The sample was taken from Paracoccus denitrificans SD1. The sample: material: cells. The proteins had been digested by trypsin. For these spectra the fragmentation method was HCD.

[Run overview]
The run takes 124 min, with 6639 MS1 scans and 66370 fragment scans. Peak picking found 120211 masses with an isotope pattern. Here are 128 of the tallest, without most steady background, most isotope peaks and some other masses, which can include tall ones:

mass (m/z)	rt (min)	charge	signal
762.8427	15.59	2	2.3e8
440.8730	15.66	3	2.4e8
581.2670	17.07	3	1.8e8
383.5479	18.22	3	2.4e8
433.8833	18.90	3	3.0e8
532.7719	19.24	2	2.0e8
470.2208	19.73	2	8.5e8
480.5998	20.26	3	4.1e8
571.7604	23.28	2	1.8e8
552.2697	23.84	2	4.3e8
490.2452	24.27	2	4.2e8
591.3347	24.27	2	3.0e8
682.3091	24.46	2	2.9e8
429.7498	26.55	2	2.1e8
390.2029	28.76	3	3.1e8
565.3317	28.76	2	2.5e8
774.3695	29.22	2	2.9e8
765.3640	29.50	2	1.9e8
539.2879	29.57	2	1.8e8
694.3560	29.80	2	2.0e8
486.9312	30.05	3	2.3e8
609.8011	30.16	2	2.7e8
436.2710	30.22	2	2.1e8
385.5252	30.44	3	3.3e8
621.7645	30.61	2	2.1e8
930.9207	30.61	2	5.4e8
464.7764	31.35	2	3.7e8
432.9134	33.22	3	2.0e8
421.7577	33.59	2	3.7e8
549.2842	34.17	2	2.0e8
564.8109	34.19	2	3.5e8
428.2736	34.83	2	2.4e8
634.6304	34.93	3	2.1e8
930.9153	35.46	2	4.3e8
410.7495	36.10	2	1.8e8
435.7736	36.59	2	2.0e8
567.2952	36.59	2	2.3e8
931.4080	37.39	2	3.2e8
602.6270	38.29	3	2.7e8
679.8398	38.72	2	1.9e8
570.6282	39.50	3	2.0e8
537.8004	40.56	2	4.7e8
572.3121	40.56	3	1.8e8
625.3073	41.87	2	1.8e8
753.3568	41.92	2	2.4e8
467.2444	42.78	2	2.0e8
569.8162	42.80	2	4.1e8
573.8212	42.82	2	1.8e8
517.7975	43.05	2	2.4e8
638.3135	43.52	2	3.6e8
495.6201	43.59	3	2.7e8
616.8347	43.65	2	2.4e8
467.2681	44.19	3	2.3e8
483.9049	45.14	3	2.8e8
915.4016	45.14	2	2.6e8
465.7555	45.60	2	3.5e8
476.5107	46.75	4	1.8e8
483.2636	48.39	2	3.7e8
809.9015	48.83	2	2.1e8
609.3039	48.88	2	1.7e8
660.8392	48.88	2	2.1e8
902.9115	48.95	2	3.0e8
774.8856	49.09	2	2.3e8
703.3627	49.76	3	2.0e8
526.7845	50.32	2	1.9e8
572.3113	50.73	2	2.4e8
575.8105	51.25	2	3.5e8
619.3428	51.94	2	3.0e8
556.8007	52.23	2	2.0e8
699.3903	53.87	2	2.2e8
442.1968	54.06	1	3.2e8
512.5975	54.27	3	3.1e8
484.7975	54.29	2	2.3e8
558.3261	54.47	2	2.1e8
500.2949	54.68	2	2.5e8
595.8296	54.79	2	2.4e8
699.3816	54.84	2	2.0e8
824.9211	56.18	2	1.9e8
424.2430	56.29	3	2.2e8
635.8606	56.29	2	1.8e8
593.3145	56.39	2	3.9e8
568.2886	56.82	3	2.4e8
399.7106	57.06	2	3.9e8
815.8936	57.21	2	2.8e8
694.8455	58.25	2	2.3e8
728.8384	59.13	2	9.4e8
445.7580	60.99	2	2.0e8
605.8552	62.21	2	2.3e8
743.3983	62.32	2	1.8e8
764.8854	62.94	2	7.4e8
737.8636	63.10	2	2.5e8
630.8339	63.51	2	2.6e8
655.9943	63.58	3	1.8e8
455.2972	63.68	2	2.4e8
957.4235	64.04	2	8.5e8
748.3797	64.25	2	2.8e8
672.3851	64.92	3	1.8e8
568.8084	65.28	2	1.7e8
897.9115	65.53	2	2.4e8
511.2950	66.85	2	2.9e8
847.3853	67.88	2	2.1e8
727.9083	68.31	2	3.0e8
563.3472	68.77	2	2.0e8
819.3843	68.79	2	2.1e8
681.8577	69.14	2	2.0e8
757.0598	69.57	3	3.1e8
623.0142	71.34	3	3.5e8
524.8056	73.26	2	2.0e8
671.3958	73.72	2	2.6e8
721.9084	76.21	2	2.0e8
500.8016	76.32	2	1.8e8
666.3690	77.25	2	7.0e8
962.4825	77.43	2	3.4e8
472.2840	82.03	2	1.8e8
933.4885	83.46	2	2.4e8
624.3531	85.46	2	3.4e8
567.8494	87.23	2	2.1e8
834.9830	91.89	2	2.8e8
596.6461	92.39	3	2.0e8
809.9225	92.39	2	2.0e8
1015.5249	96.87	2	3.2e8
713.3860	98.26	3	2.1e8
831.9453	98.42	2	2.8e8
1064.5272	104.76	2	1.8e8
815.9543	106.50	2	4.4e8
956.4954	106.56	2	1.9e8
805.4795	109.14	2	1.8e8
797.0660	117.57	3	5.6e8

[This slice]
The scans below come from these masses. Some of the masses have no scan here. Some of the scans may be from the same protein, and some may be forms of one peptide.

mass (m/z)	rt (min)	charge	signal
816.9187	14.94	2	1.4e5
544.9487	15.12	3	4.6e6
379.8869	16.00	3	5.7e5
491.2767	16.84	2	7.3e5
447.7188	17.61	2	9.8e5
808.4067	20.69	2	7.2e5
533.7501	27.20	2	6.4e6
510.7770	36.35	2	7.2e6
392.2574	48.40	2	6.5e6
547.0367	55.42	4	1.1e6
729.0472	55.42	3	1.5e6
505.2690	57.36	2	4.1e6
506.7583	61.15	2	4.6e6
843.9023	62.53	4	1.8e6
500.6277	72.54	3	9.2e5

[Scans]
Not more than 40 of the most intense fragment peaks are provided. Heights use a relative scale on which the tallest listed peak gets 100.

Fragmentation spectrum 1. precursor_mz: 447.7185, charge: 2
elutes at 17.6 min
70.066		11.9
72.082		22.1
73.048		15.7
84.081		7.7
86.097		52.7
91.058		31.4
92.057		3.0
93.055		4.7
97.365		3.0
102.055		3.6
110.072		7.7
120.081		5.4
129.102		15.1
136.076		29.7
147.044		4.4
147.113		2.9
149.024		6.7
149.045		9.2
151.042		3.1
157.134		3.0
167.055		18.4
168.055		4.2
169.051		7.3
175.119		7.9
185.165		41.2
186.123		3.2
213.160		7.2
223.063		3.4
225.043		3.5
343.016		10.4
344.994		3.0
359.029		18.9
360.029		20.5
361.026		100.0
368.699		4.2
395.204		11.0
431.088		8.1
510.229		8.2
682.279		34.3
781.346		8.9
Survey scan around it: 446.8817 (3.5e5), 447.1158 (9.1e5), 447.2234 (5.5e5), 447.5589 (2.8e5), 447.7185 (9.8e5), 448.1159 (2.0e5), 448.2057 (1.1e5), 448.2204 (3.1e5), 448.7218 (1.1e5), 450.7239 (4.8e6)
Sequence: LVGDDGYR, 0.99
Source protein: Aminopeptidase N (Pden_4053, A1B9C5)
What each peak is: 86.097 [imm. L/I], 185.165 [a2], 682.279 [y6], 136.076 [imm. Y], 72.082 [imm. V], 395.204 [y3], 781.346 [y7], 510.229 [y4], 175.119 [y1], 213.160 [b2]

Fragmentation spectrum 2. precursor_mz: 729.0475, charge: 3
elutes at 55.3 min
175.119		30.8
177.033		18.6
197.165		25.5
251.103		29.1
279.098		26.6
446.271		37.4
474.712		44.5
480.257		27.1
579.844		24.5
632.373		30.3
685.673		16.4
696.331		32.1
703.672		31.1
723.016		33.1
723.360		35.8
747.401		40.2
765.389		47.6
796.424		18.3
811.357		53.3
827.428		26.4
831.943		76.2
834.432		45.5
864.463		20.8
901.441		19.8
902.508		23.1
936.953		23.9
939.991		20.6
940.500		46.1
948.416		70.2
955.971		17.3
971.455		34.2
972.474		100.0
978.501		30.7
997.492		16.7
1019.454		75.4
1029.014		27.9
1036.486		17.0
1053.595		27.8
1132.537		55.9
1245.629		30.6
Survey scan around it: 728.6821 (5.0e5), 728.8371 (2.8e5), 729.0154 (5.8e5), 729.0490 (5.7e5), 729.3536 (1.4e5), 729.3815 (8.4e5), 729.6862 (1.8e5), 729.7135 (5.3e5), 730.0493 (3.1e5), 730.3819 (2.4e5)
Sequence: KIAADEQALLLAHDTDAYAR, 0.99
Source protein: Aminopeptidase N (Pden_4053, A1B9C5)
What each peak is: 972.474 [y18^2+], 1019.454 [y9], 948.416 [y8], 1132.537 [y10], 811.357 [y7], 940.500 [b9], 474.712 [y8^2+], 696.331 [y6], 175.119 [y1], 1245.629 [y11], 1029.014 [y19^2+], 1053.595 [b10], 480.257 [y4], 827.428 [b8], 936.953 [y17^2+], 901.441 [y16^2+], 997.492 [b19-NH3^2+]

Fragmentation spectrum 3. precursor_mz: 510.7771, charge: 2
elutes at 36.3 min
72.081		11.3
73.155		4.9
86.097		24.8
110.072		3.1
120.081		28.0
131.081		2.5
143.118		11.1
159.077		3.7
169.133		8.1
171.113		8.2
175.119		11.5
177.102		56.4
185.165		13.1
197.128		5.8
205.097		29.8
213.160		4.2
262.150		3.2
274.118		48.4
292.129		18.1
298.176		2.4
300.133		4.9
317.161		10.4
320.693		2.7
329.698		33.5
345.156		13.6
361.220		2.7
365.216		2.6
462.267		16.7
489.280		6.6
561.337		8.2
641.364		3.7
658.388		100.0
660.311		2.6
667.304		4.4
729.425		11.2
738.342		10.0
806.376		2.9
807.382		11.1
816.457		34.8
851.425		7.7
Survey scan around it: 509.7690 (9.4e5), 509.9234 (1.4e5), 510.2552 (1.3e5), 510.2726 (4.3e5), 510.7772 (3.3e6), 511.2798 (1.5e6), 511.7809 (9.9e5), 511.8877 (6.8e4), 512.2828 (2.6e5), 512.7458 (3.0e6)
Sequence: GFSAPVTVSR, 0.99
Source protein: Aminopeptidase N (Pden_4053, A1B9C5)
What each peak is: 658.388 [y6], 177.102 [a2], 274.118 [b3-H2O], 816.457 [y8], 329.698 [y6^2+], 205.097 [b2], 120.081 [imm. F], 292.129 [b3], 462.267 [y4], 345.156 [b4-H2O], 175.119 [y1], 72.081 [imm. V], 729.425 [y7], 561.337 [y5], 169.133 [int. PV-CO], 197.128 [int. PV], 159.077 [int. SA], 641.364 [y6-NH3], 262.150 [y2], 361.220 [y3], 320.693 [y6-H2O^2+], 365.216 [y7^2+], 131.081 [int. SA-CO], 298.176 [int. PVT]

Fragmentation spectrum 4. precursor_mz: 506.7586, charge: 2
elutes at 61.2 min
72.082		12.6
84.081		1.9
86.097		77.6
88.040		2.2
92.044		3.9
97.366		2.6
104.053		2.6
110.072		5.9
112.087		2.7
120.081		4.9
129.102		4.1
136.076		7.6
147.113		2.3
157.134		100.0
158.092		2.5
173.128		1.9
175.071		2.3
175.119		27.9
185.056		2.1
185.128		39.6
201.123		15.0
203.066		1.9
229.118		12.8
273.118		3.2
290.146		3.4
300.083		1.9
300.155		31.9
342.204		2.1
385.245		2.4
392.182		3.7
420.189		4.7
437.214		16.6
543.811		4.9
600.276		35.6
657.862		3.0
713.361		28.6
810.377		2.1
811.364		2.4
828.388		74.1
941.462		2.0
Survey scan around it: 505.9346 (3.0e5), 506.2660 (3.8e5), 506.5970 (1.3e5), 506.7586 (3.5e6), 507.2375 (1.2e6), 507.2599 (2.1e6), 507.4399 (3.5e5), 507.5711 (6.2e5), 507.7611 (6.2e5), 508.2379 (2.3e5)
Sequence: ALDLYFDR, 0.99
Source protein: Aminopeptidase N (Pden_4053, A1B9C5)
What each peak is: 157.134 [a2], 86.097 [imm. L/I], 828.388 [y6], 185.128 [b2], 600.276 [y4], 300.155 [b3], 713.361 [y5], 175.119 [y1], 437.214 [y3], 201.123 [int. LD-CO], 229.118 [int. LD], 136.076 [imm. Y], 120.081 [imm. F], 420.189 [y3-NH3], 392.182 [int. DLY], 290.146 [y2], 273.118 [y2-NH3], 112.087 [imm. R-NH3], 158.092 [y1-NH3], 811.364 [y6-NH3], 88.040 [imm. D], 810.377 [y6-H2O], 342.204 [int. LDL]

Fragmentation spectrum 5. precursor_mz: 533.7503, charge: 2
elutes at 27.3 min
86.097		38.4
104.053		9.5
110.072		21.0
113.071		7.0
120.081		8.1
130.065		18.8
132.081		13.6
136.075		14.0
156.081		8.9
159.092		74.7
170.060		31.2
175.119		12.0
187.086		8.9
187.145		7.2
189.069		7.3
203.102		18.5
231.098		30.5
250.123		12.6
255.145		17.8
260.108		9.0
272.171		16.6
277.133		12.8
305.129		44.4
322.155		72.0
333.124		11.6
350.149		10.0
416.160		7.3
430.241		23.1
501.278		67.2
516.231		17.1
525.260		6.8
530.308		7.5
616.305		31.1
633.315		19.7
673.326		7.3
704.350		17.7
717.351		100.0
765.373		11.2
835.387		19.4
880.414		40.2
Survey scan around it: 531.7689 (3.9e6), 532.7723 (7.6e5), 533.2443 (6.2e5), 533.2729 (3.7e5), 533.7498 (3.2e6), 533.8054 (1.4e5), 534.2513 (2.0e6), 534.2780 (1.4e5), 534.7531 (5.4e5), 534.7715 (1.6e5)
Sequence: WYTDAGTPR, 0.99
Source protein: Aminopeptidase N (Pden_4053, A1B9C5)
What each peak is: 717.351 [y7], 159.092 [imm. W], 322.155 [a2], 501.278 [y5], 880.414 [y8], 616.305 [y6], 430.241 [y4], 255.145 [y2-NH3], 272.171 [y2], 136.075 [imm. Y], 175.119 [y1], 350.149 [b2]

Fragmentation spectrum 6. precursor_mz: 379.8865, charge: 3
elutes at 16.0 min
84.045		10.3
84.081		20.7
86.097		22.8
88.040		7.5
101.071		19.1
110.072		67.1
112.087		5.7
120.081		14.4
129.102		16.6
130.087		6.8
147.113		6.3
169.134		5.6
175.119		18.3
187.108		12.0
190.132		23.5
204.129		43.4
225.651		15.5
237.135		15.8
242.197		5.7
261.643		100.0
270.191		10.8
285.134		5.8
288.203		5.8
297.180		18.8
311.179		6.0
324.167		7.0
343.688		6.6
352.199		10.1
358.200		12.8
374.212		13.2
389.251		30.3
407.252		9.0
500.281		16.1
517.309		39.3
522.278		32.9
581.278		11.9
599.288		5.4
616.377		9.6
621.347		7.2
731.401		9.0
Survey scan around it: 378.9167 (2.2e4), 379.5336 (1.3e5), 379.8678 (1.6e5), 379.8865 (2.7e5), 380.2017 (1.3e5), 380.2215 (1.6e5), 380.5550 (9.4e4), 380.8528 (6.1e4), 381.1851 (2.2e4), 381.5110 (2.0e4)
Sequence: RIHDVQTLR, 0.99
Source protein: Aminopeptidase N (Pden_4053, A1B9C5)
What each peak is: 261.643 [b4^2+], 110.072 [imm. H], 204.129 [b3^2+], 517.309 [y4], 522.278 [b4], 389.251 [y3], 86.097 [imm. L/I], 101.071 [imm. Q], 175.119 [y1], 500.281 [y4-NH3], 374.212 [prec-NH3^3+], 270.191 [b2], 84.045 [imm. Q-NH3], 616.377 [y5], 731.401 [y6], 407.252 [b3], 88.040 [imm. D], 621.347 [b5], 311.179 [b5^2+], 288.203 [y2], 242.197 [a2], 112.087 [imm. R-NH3]

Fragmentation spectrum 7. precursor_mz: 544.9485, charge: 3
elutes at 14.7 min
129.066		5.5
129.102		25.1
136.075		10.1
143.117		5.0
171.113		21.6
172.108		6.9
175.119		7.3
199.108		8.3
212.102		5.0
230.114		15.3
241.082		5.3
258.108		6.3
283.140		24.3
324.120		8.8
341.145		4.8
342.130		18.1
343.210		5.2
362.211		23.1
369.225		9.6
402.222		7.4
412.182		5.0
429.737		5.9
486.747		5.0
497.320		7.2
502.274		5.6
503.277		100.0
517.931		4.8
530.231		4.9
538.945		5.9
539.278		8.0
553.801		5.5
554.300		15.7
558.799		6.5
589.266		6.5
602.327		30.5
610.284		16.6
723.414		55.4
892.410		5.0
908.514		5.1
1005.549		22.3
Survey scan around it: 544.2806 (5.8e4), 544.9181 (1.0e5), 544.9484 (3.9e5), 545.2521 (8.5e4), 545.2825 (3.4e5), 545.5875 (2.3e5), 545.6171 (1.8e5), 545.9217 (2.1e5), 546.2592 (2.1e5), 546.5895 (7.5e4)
Sequence: QETAPTPGQPEKPPR, 0.99
Source protein: Aminopeptidase N (Pden_4053, A1B9C5)
What each peak is: 503.277 [y9^2+], 723.414 [y6], 602.327 [y11^2+], 283.140 [int. PGQ], 362.211 [y6^2+], 1005.549 [y9], 171.113 [int. PT-CO], 342.130 [b3-NH3], 610.284 [b6-H2O], 230.114 [a2], 369.225 [y3], 199.108 [int. PT], 539.278 [prec-NH3^3+], 175.119 [y1], 497.320 [y4], 258.108 [b2], 538.945 [prec-H2O^3+], 553.801 [y10^2+], 241.082 [b2-NH3], 412.182 [b4-H2O], 892.410 [b9-H2O], 341.145 [b3-H2O]

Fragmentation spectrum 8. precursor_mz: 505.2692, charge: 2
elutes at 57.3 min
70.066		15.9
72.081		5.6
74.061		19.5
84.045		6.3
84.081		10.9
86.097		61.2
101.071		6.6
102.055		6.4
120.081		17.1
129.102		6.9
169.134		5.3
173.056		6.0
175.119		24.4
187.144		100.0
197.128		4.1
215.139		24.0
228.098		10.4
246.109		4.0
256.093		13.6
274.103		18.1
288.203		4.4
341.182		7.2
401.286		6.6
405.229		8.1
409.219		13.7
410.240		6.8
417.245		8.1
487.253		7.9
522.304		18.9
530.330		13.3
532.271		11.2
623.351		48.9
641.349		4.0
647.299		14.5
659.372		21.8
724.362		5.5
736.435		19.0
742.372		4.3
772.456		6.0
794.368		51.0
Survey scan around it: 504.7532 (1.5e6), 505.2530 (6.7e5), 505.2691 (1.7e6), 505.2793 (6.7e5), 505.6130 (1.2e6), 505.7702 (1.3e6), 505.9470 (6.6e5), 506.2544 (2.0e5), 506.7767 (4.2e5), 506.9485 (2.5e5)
Sequence: DGTLTLSFR, 0.99
Source protein: Aminopeptidase N (Pden_4053, A1B9C5)
What each peak is: 86.097 [imm. L/I], 623.351 [y5], 175.119 [y1], 74.061 [imm. T], 736.435 [y6], 522.304 [y4], 274.103 [b3], 120.081 [imm. F], 409.219 [y3], 256.093 [b3-H2O], 410.240 [y7-H2O^2+], 173.056 [b2], 246.109 [a3]
Probably mixed in: KEAGTPGTLEELIR (3+, m/z 505.28): 288.203 [y2], 401.286 [y3], 487.253 [b5], 530.330 [y4], 659.372 [y5], 742.372 [b8], 772.456 [y6]

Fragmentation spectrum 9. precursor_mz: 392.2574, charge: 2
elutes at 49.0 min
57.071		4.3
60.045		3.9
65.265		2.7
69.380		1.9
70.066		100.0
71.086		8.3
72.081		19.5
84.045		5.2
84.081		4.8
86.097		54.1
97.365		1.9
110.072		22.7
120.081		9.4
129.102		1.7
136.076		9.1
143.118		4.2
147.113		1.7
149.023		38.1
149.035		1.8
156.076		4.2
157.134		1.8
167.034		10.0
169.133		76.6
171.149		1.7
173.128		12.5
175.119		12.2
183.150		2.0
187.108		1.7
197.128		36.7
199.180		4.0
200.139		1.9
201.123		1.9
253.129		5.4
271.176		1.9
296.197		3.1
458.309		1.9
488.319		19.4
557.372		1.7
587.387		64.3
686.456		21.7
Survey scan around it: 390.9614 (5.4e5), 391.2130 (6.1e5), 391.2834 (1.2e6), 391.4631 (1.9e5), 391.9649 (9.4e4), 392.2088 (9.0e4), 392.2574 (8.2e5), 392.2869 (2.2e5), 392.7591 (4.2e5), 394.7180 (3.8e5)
Sequence: PVVSLLR, 0.90
Source protein: Aminopeptidase N (Pden_4053, A1B9C5)
What each peak is: 70.066 [imm. P], 169.133 [a2], 587.387 [y5], 86.097 [imm. L/I], 197.128 [b2], 686.456 [y6], 72.081 [imm. V], 488.319 [y4], 173.128 [int. SL-CO], 175.119 [y1], 60.045 [imm. S], 296.197 [b3], 271.176 [y2-NH3], 201.123 [int. SL], 187.108 [int. VS]

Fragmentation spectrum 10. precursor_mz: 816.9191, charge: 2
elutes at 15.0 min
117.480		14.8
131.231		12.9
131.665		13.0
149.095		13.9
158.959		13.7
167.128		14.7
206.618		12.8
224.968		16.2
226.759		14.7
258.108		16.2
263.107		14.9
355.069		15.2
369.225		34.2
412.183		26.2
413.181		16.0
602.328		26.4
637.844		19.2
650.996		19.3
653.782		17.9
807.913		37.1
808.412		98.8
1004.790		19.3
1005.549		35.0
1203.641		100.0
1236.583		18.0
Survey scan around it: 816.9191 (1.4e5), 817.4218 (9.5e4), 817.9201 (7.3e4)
Same neutral mass as scan 7, in a different charge state and at about the same time. Shared peaks include that scan's b2, y3, y9 and y11^2+.
Sequence: QETAPTPGQPEKPPR, 0.90
Source protein: Aminopeptidase N (Pden_4053, A1B9C5)
What each peak is: 1203.641 [y11], 808.412 [prec-NH3^2+], 807.913 [prec-H2O^2+], 1005.549 [y9], 369.225 [y3], 602.328 [y11^2+], 412.183 [b4-H2O], 637.844 [y12^2+], 258.108 [b2]

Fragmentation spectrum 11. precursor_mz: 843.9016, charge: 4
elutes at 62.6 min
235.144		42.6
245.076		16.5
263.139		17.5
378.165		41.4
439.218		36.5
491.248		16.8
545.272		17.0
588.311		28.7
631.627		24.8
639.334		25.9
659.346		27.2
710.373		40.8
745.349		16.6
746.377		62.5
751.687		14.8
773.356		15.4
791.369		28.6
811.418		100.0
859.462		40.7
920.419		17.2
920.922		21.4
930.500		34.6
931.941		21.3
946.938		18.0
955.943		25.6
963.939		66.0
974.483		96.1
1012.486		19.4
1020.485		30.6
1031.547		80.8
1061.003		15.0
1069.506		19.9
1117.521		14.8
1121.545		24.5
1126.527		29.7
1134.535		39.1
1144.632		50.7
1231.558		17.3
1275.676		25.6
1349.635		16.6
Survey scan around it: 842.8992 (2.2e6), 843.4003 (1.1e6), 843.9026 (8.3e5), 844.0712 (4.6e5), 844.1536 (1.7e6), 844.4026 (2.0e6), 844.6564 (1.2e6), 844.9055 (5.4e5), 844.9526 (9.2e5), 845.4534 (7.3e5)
Sequence: EDAGPLAHPPRPDHYQEINNFYTATVYEK, 0.90
Source protein: Aminopeptidase N (Pden_4053, A1B9C5)
What each peak is: 811.418 [y7], 974.483 [y8], 235.144 [int. VY-CO], 710.373 [y6], 439.218 [y3], 1126.527 [b20^2+], 791.369 [b8], 639.334 [y5], 955.943 [b17^2+], 1121.545 [y9], 1069.506 [b19^2+], 1012.486 [b18^2+], 946.938 [b17-H2O^2+], 263.139 [int. VY], 1349.635 [y11], 245.076 [b2], 773.356 [b8-H2O], 1117.521 [b20-H2O^2+]

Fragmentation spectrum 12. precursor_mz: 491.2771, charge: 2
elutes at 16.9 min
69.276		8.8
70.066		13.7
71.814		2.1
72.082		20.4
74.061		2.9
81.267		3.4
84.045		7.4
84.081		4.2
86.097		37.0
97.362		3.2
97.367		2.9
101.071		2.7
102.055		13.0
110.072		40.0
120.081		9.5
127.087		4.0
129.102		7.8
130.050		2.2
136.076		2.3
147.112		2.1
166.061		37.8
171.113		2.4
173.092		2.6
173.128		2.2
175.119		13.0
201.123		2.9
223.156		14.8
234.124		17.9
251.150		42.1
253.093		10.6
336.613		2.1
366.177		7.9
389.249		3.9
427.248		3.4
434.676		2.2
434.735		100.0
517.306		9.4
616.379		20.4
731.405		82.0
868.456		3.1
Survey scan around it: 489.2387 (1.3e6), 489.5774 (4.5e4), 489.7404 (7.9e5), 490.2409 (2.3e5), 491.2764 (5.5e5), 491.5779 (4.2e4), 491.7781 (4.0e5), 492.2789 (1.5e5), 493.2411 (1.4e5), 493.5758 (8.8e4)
Compared with scan 6, this peptide measures about 156.10 Da lighter. Shared peaks include scan 6's y1, y3, y4, y5 and y6. Moved by the same mass: that scan's b3 to 251.150 (b2 here), b4 to 366.177 (b3 here).
Sequence: IHDVQTLR, 0.99
Source protein: Aminopeptidase N (Pden_4053, A1B9C5)
What each peak is: 434.735 [y7^2+], 731.405 [y6], 251.150 [b2], 110.072 [imm. H], 86.097 [imm. L/I], 72.082 [imm. V], 616.379 [y5], 223.156 [a2], 175.119 [y1], 253.093 [int. HD], 517.306 [y4], 366.177 [b3], 84.045 [imm. Q-NH3], 389.249 [y3], 868.456 [y7], 74.061 [imm. T], 101.071 [imm. Q]

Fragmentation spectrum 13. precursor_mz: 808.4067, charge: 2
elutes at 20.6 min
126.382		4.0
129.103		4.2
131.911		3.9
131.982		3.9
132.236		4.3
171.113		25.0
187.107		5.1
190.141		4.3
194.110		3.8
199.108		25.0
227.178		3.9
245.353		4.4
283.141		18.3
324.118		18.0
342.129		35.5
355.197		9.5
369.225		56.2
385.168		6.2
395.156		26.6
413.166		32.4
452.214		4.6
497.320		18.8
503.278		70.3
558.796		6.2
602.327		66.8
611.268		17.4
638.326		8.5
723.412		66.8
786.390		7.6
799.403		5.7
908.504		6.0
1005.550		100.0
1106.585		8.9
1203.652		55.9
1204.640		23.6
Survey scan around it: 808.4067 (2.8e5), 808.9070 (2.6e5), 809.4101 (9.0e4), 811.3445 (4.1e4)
Compared with scan 10, this peptide measures about 17.02 Da lighter. Recurring here: that scan's y3, y9, y11 and y11^2+.
Sequence: [-17.0265]-QETAPTPGQPEKPPR, 0.99
Source protein: Aminopeptidase N (Pden_4053, A1B9C5)
What each peak is: 1005.550 [y9], 503.278 [y9^2+], 602.327 [y11^2+], 723.412 [y6], 369.225 [y3], 1203.652 [y11], 342.129 [b3], 413.166 [b4], 395.156 [b4-H2O], 171.113 [int. PT-CO], 199.108 [int. PT], 497.320 [y4], 283.141 [int. PGQ], 324.118 [b3-H2O], 611.268 [b6], 355.197 [int. PEK], 1106.585 [y10], 908.504 [y8], 799.403 [prec-H2O^2+]

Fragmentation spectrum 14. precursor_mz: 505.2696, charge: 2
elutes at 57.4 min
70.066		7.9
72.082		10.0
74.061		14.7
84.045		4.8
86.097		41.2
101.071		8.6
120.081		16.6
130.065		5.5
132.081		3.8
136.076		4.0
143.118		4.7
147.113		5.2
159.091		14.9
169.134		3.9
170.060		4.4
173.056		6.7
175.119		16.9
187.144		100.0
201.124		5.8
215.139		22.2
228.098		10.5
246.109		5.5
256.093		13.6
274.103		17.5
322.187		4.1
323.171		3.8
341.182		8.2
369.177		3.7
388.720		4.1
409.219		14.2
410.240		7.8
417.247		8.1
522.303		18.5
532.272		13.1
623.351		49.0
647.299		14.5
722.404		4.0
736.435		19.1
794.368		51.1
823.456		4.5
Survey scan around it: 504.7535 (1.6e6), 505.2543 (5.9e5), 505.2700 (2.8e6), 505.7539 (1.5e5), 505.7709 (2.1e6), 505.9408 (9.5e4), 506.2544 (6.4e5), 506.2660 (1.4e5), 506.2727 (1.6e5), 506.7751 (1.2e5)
Same precursor as scan 8 and at about the same time. Shared peaks include that scan's b2, b3, y1, y3, y4, y5 and y6.
Sequence: DGTLTLSFR, 0.99
Source protein: Aminopeptidase N (Pden_4053, A1B9C5)
What each peak is: 187.144 [int. TL-CO], 623.351 [y5], 86.097 [imm. L/I], 215.139 [int. TL], 736.435 [y6], 522.303 [y4], 274.103 [b3], 175.119 [y1], 120.081 [imm. F], 74.061 [imm. T], 409.219 [y3], 256.093 [b3-H2O], 410.240 [y7-H2O^2+], 173.056 [b2], 201.124 [int. LS], 246.109 [a3], 322.187 [y2], 369.177 [b4-H2O]

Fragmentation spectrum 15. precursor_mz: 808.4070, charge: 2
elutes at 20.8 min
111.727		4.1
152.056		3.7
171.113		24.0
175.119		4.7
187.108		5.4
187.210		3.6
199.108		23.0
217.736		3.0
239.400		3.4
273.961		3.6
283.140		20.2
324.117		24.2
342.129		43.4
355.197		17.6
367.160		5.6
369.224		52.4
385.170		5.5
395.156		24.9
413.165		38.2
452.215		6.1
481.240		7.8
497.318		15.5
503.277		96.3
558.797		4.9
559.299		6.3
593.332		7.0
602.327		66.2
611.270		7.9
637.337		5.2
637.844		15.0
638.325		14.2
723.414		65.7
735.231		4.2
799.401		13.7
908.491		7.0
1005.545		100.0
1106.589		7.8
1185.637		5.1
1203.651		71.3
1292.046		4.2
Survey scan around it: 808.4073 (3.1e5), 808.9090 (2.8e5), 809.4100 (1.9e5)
Same precursor as scan 13 and at about the same time. The peaks in common include scan 13's y4, y6, y8, y9, y9^2+, y10, y11 and y11^2+.
Sequence: [-17.0265]-QETAPTPGQPEKPPR, 0.99
Source protein: Aminopeptidase N (Pden_4053, A1B9C5)
What each peak is: 1005.545 [y9], 503.277 [y9^2+], 1203.651 [y11], 602.327 [y11^2+], 723.414 [y6], 369.224 [y3], 342.129 [b3], 413.165 [b4], 395.156 [b4-H2O], 324.117 [b3-H2O], 171.113 [int. PT-CO], 199.108 [int. PT], 283.140 [int. PGQ], 355.197 [int. PEK], 497.318 [y4], 637.844 [y12^2+], 799.401 [prec-H2O^2+], 611.270 [b6], 481.240 [int. PTPGQ], 1106.589 [y10], 908.491 [y8], 385.170 [a4], 1185.637 [y11-H2O], 175.119 [y1]

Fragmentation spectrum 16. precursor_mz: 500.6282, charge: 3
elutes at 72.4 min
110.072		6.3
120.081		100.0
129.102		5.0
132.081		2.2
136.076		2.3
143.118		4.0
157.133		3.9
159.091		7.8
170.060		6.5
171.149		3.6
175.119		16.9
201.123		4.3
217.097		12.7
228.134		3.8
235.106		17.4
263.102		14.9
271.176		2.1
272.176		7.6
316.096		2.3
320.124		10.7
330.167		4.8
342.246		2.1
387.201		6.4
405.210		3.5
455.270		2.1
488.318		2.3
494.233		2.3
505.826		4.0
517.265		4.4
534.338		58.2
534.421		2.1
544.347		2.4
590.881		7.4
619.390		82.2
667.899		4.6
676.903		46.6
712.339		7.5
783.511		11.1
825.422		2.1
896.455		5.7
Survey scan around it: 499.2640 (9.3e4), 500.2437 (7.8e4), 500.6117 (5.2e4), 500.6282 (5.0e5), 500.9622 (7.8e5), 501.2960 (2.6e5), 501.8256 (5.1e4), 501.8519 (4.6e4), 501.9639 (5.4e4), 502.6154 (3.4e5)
Sequence: FDGLGARPVVSLLR, 0.99
Source protein: Aminopeptidase N (Pden_4053, A1B9C5)
What each peak is: 120.081 [imm. F], 619.390 [y12^2+], 534.338 [y10^2+], 676.903 [y13^2+], 235.106 [a2], 175.119 [y1], 263.102 [b2], 783.511 [y7], 320.124 [b3], 590.881 [y11^2+], 896.455 [b9-NH3], 667.899 [y13-H2O^2+], 201.123 [int. SL], 505.826 [y9^2+], 228.134 [int. GLG], 488.318 [y4], 271.176 [y2-NH3]

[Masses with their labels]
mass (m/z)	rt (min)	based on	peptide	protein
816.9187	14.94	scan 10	QETAPTPGQPEKPPR	Aminopeptidase N (A1B9C5)
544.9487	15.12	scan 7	QETAPTPGQPEKPPR	Aminopeptidase N (A1B9C5)
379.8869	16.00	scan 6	RIHDVQTLR	Aminopeptidase N (A1B9C5)
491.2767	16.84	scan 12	IHDVQTLR	Aminopeptidase N (A1B9C5)
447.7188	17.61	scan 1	LVGDDGYR	Aminopeptidase N (A1B9C5)
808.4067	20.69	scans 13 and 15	[-17.0265]-QETAPTPGQPEKPPR	Aminopeptidase N (A1B9C5)
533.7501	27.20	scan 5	WYTDAGTPR	Aminopeptidase N (A1B9C5)
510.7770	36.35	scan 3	GFSAPVTVSR	Aminopeptidase N (A1B9C5)
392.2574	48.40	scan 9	PVVSLLR	Aminopeptidase N (A1B9C5)
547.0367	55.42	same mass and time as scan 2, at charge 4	KIAADEQALLLAHDTDAYAR	Aminopeptidase N (A1B9C5)
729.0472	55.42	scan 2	KIAADEQALLLAHDTDAYAR	Aminopeptidase N (A1B9C5)
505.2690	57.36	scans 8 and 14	DGTLTLSFR	Aminopeptidase N (A1B9C5)
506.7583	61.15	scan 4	ALDLYFDR	Aminopeptidase N (A1B9C5)
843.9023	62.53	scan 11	EDAGPLAHPPRPDHYQEINNFYTATVYEK	Aminopeptidase N (A1B9C5)
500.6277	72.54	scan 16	FDGLGARPVVSLLR	Aminopeptidase N (A1B9C5)

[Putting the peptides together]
- Scans 1, 2, 3, 4, 5, 6, 7, 8, 9, 10, 11, 12, 13, 14, 15 and 16: 12 peptides of Aminopeptidase N (Pden_4053, A1B9C5). These scans cover residues 330-338, 344-372, 383-390, 392-399, 428-436, 445-468 and 501-544 of its 847 residues.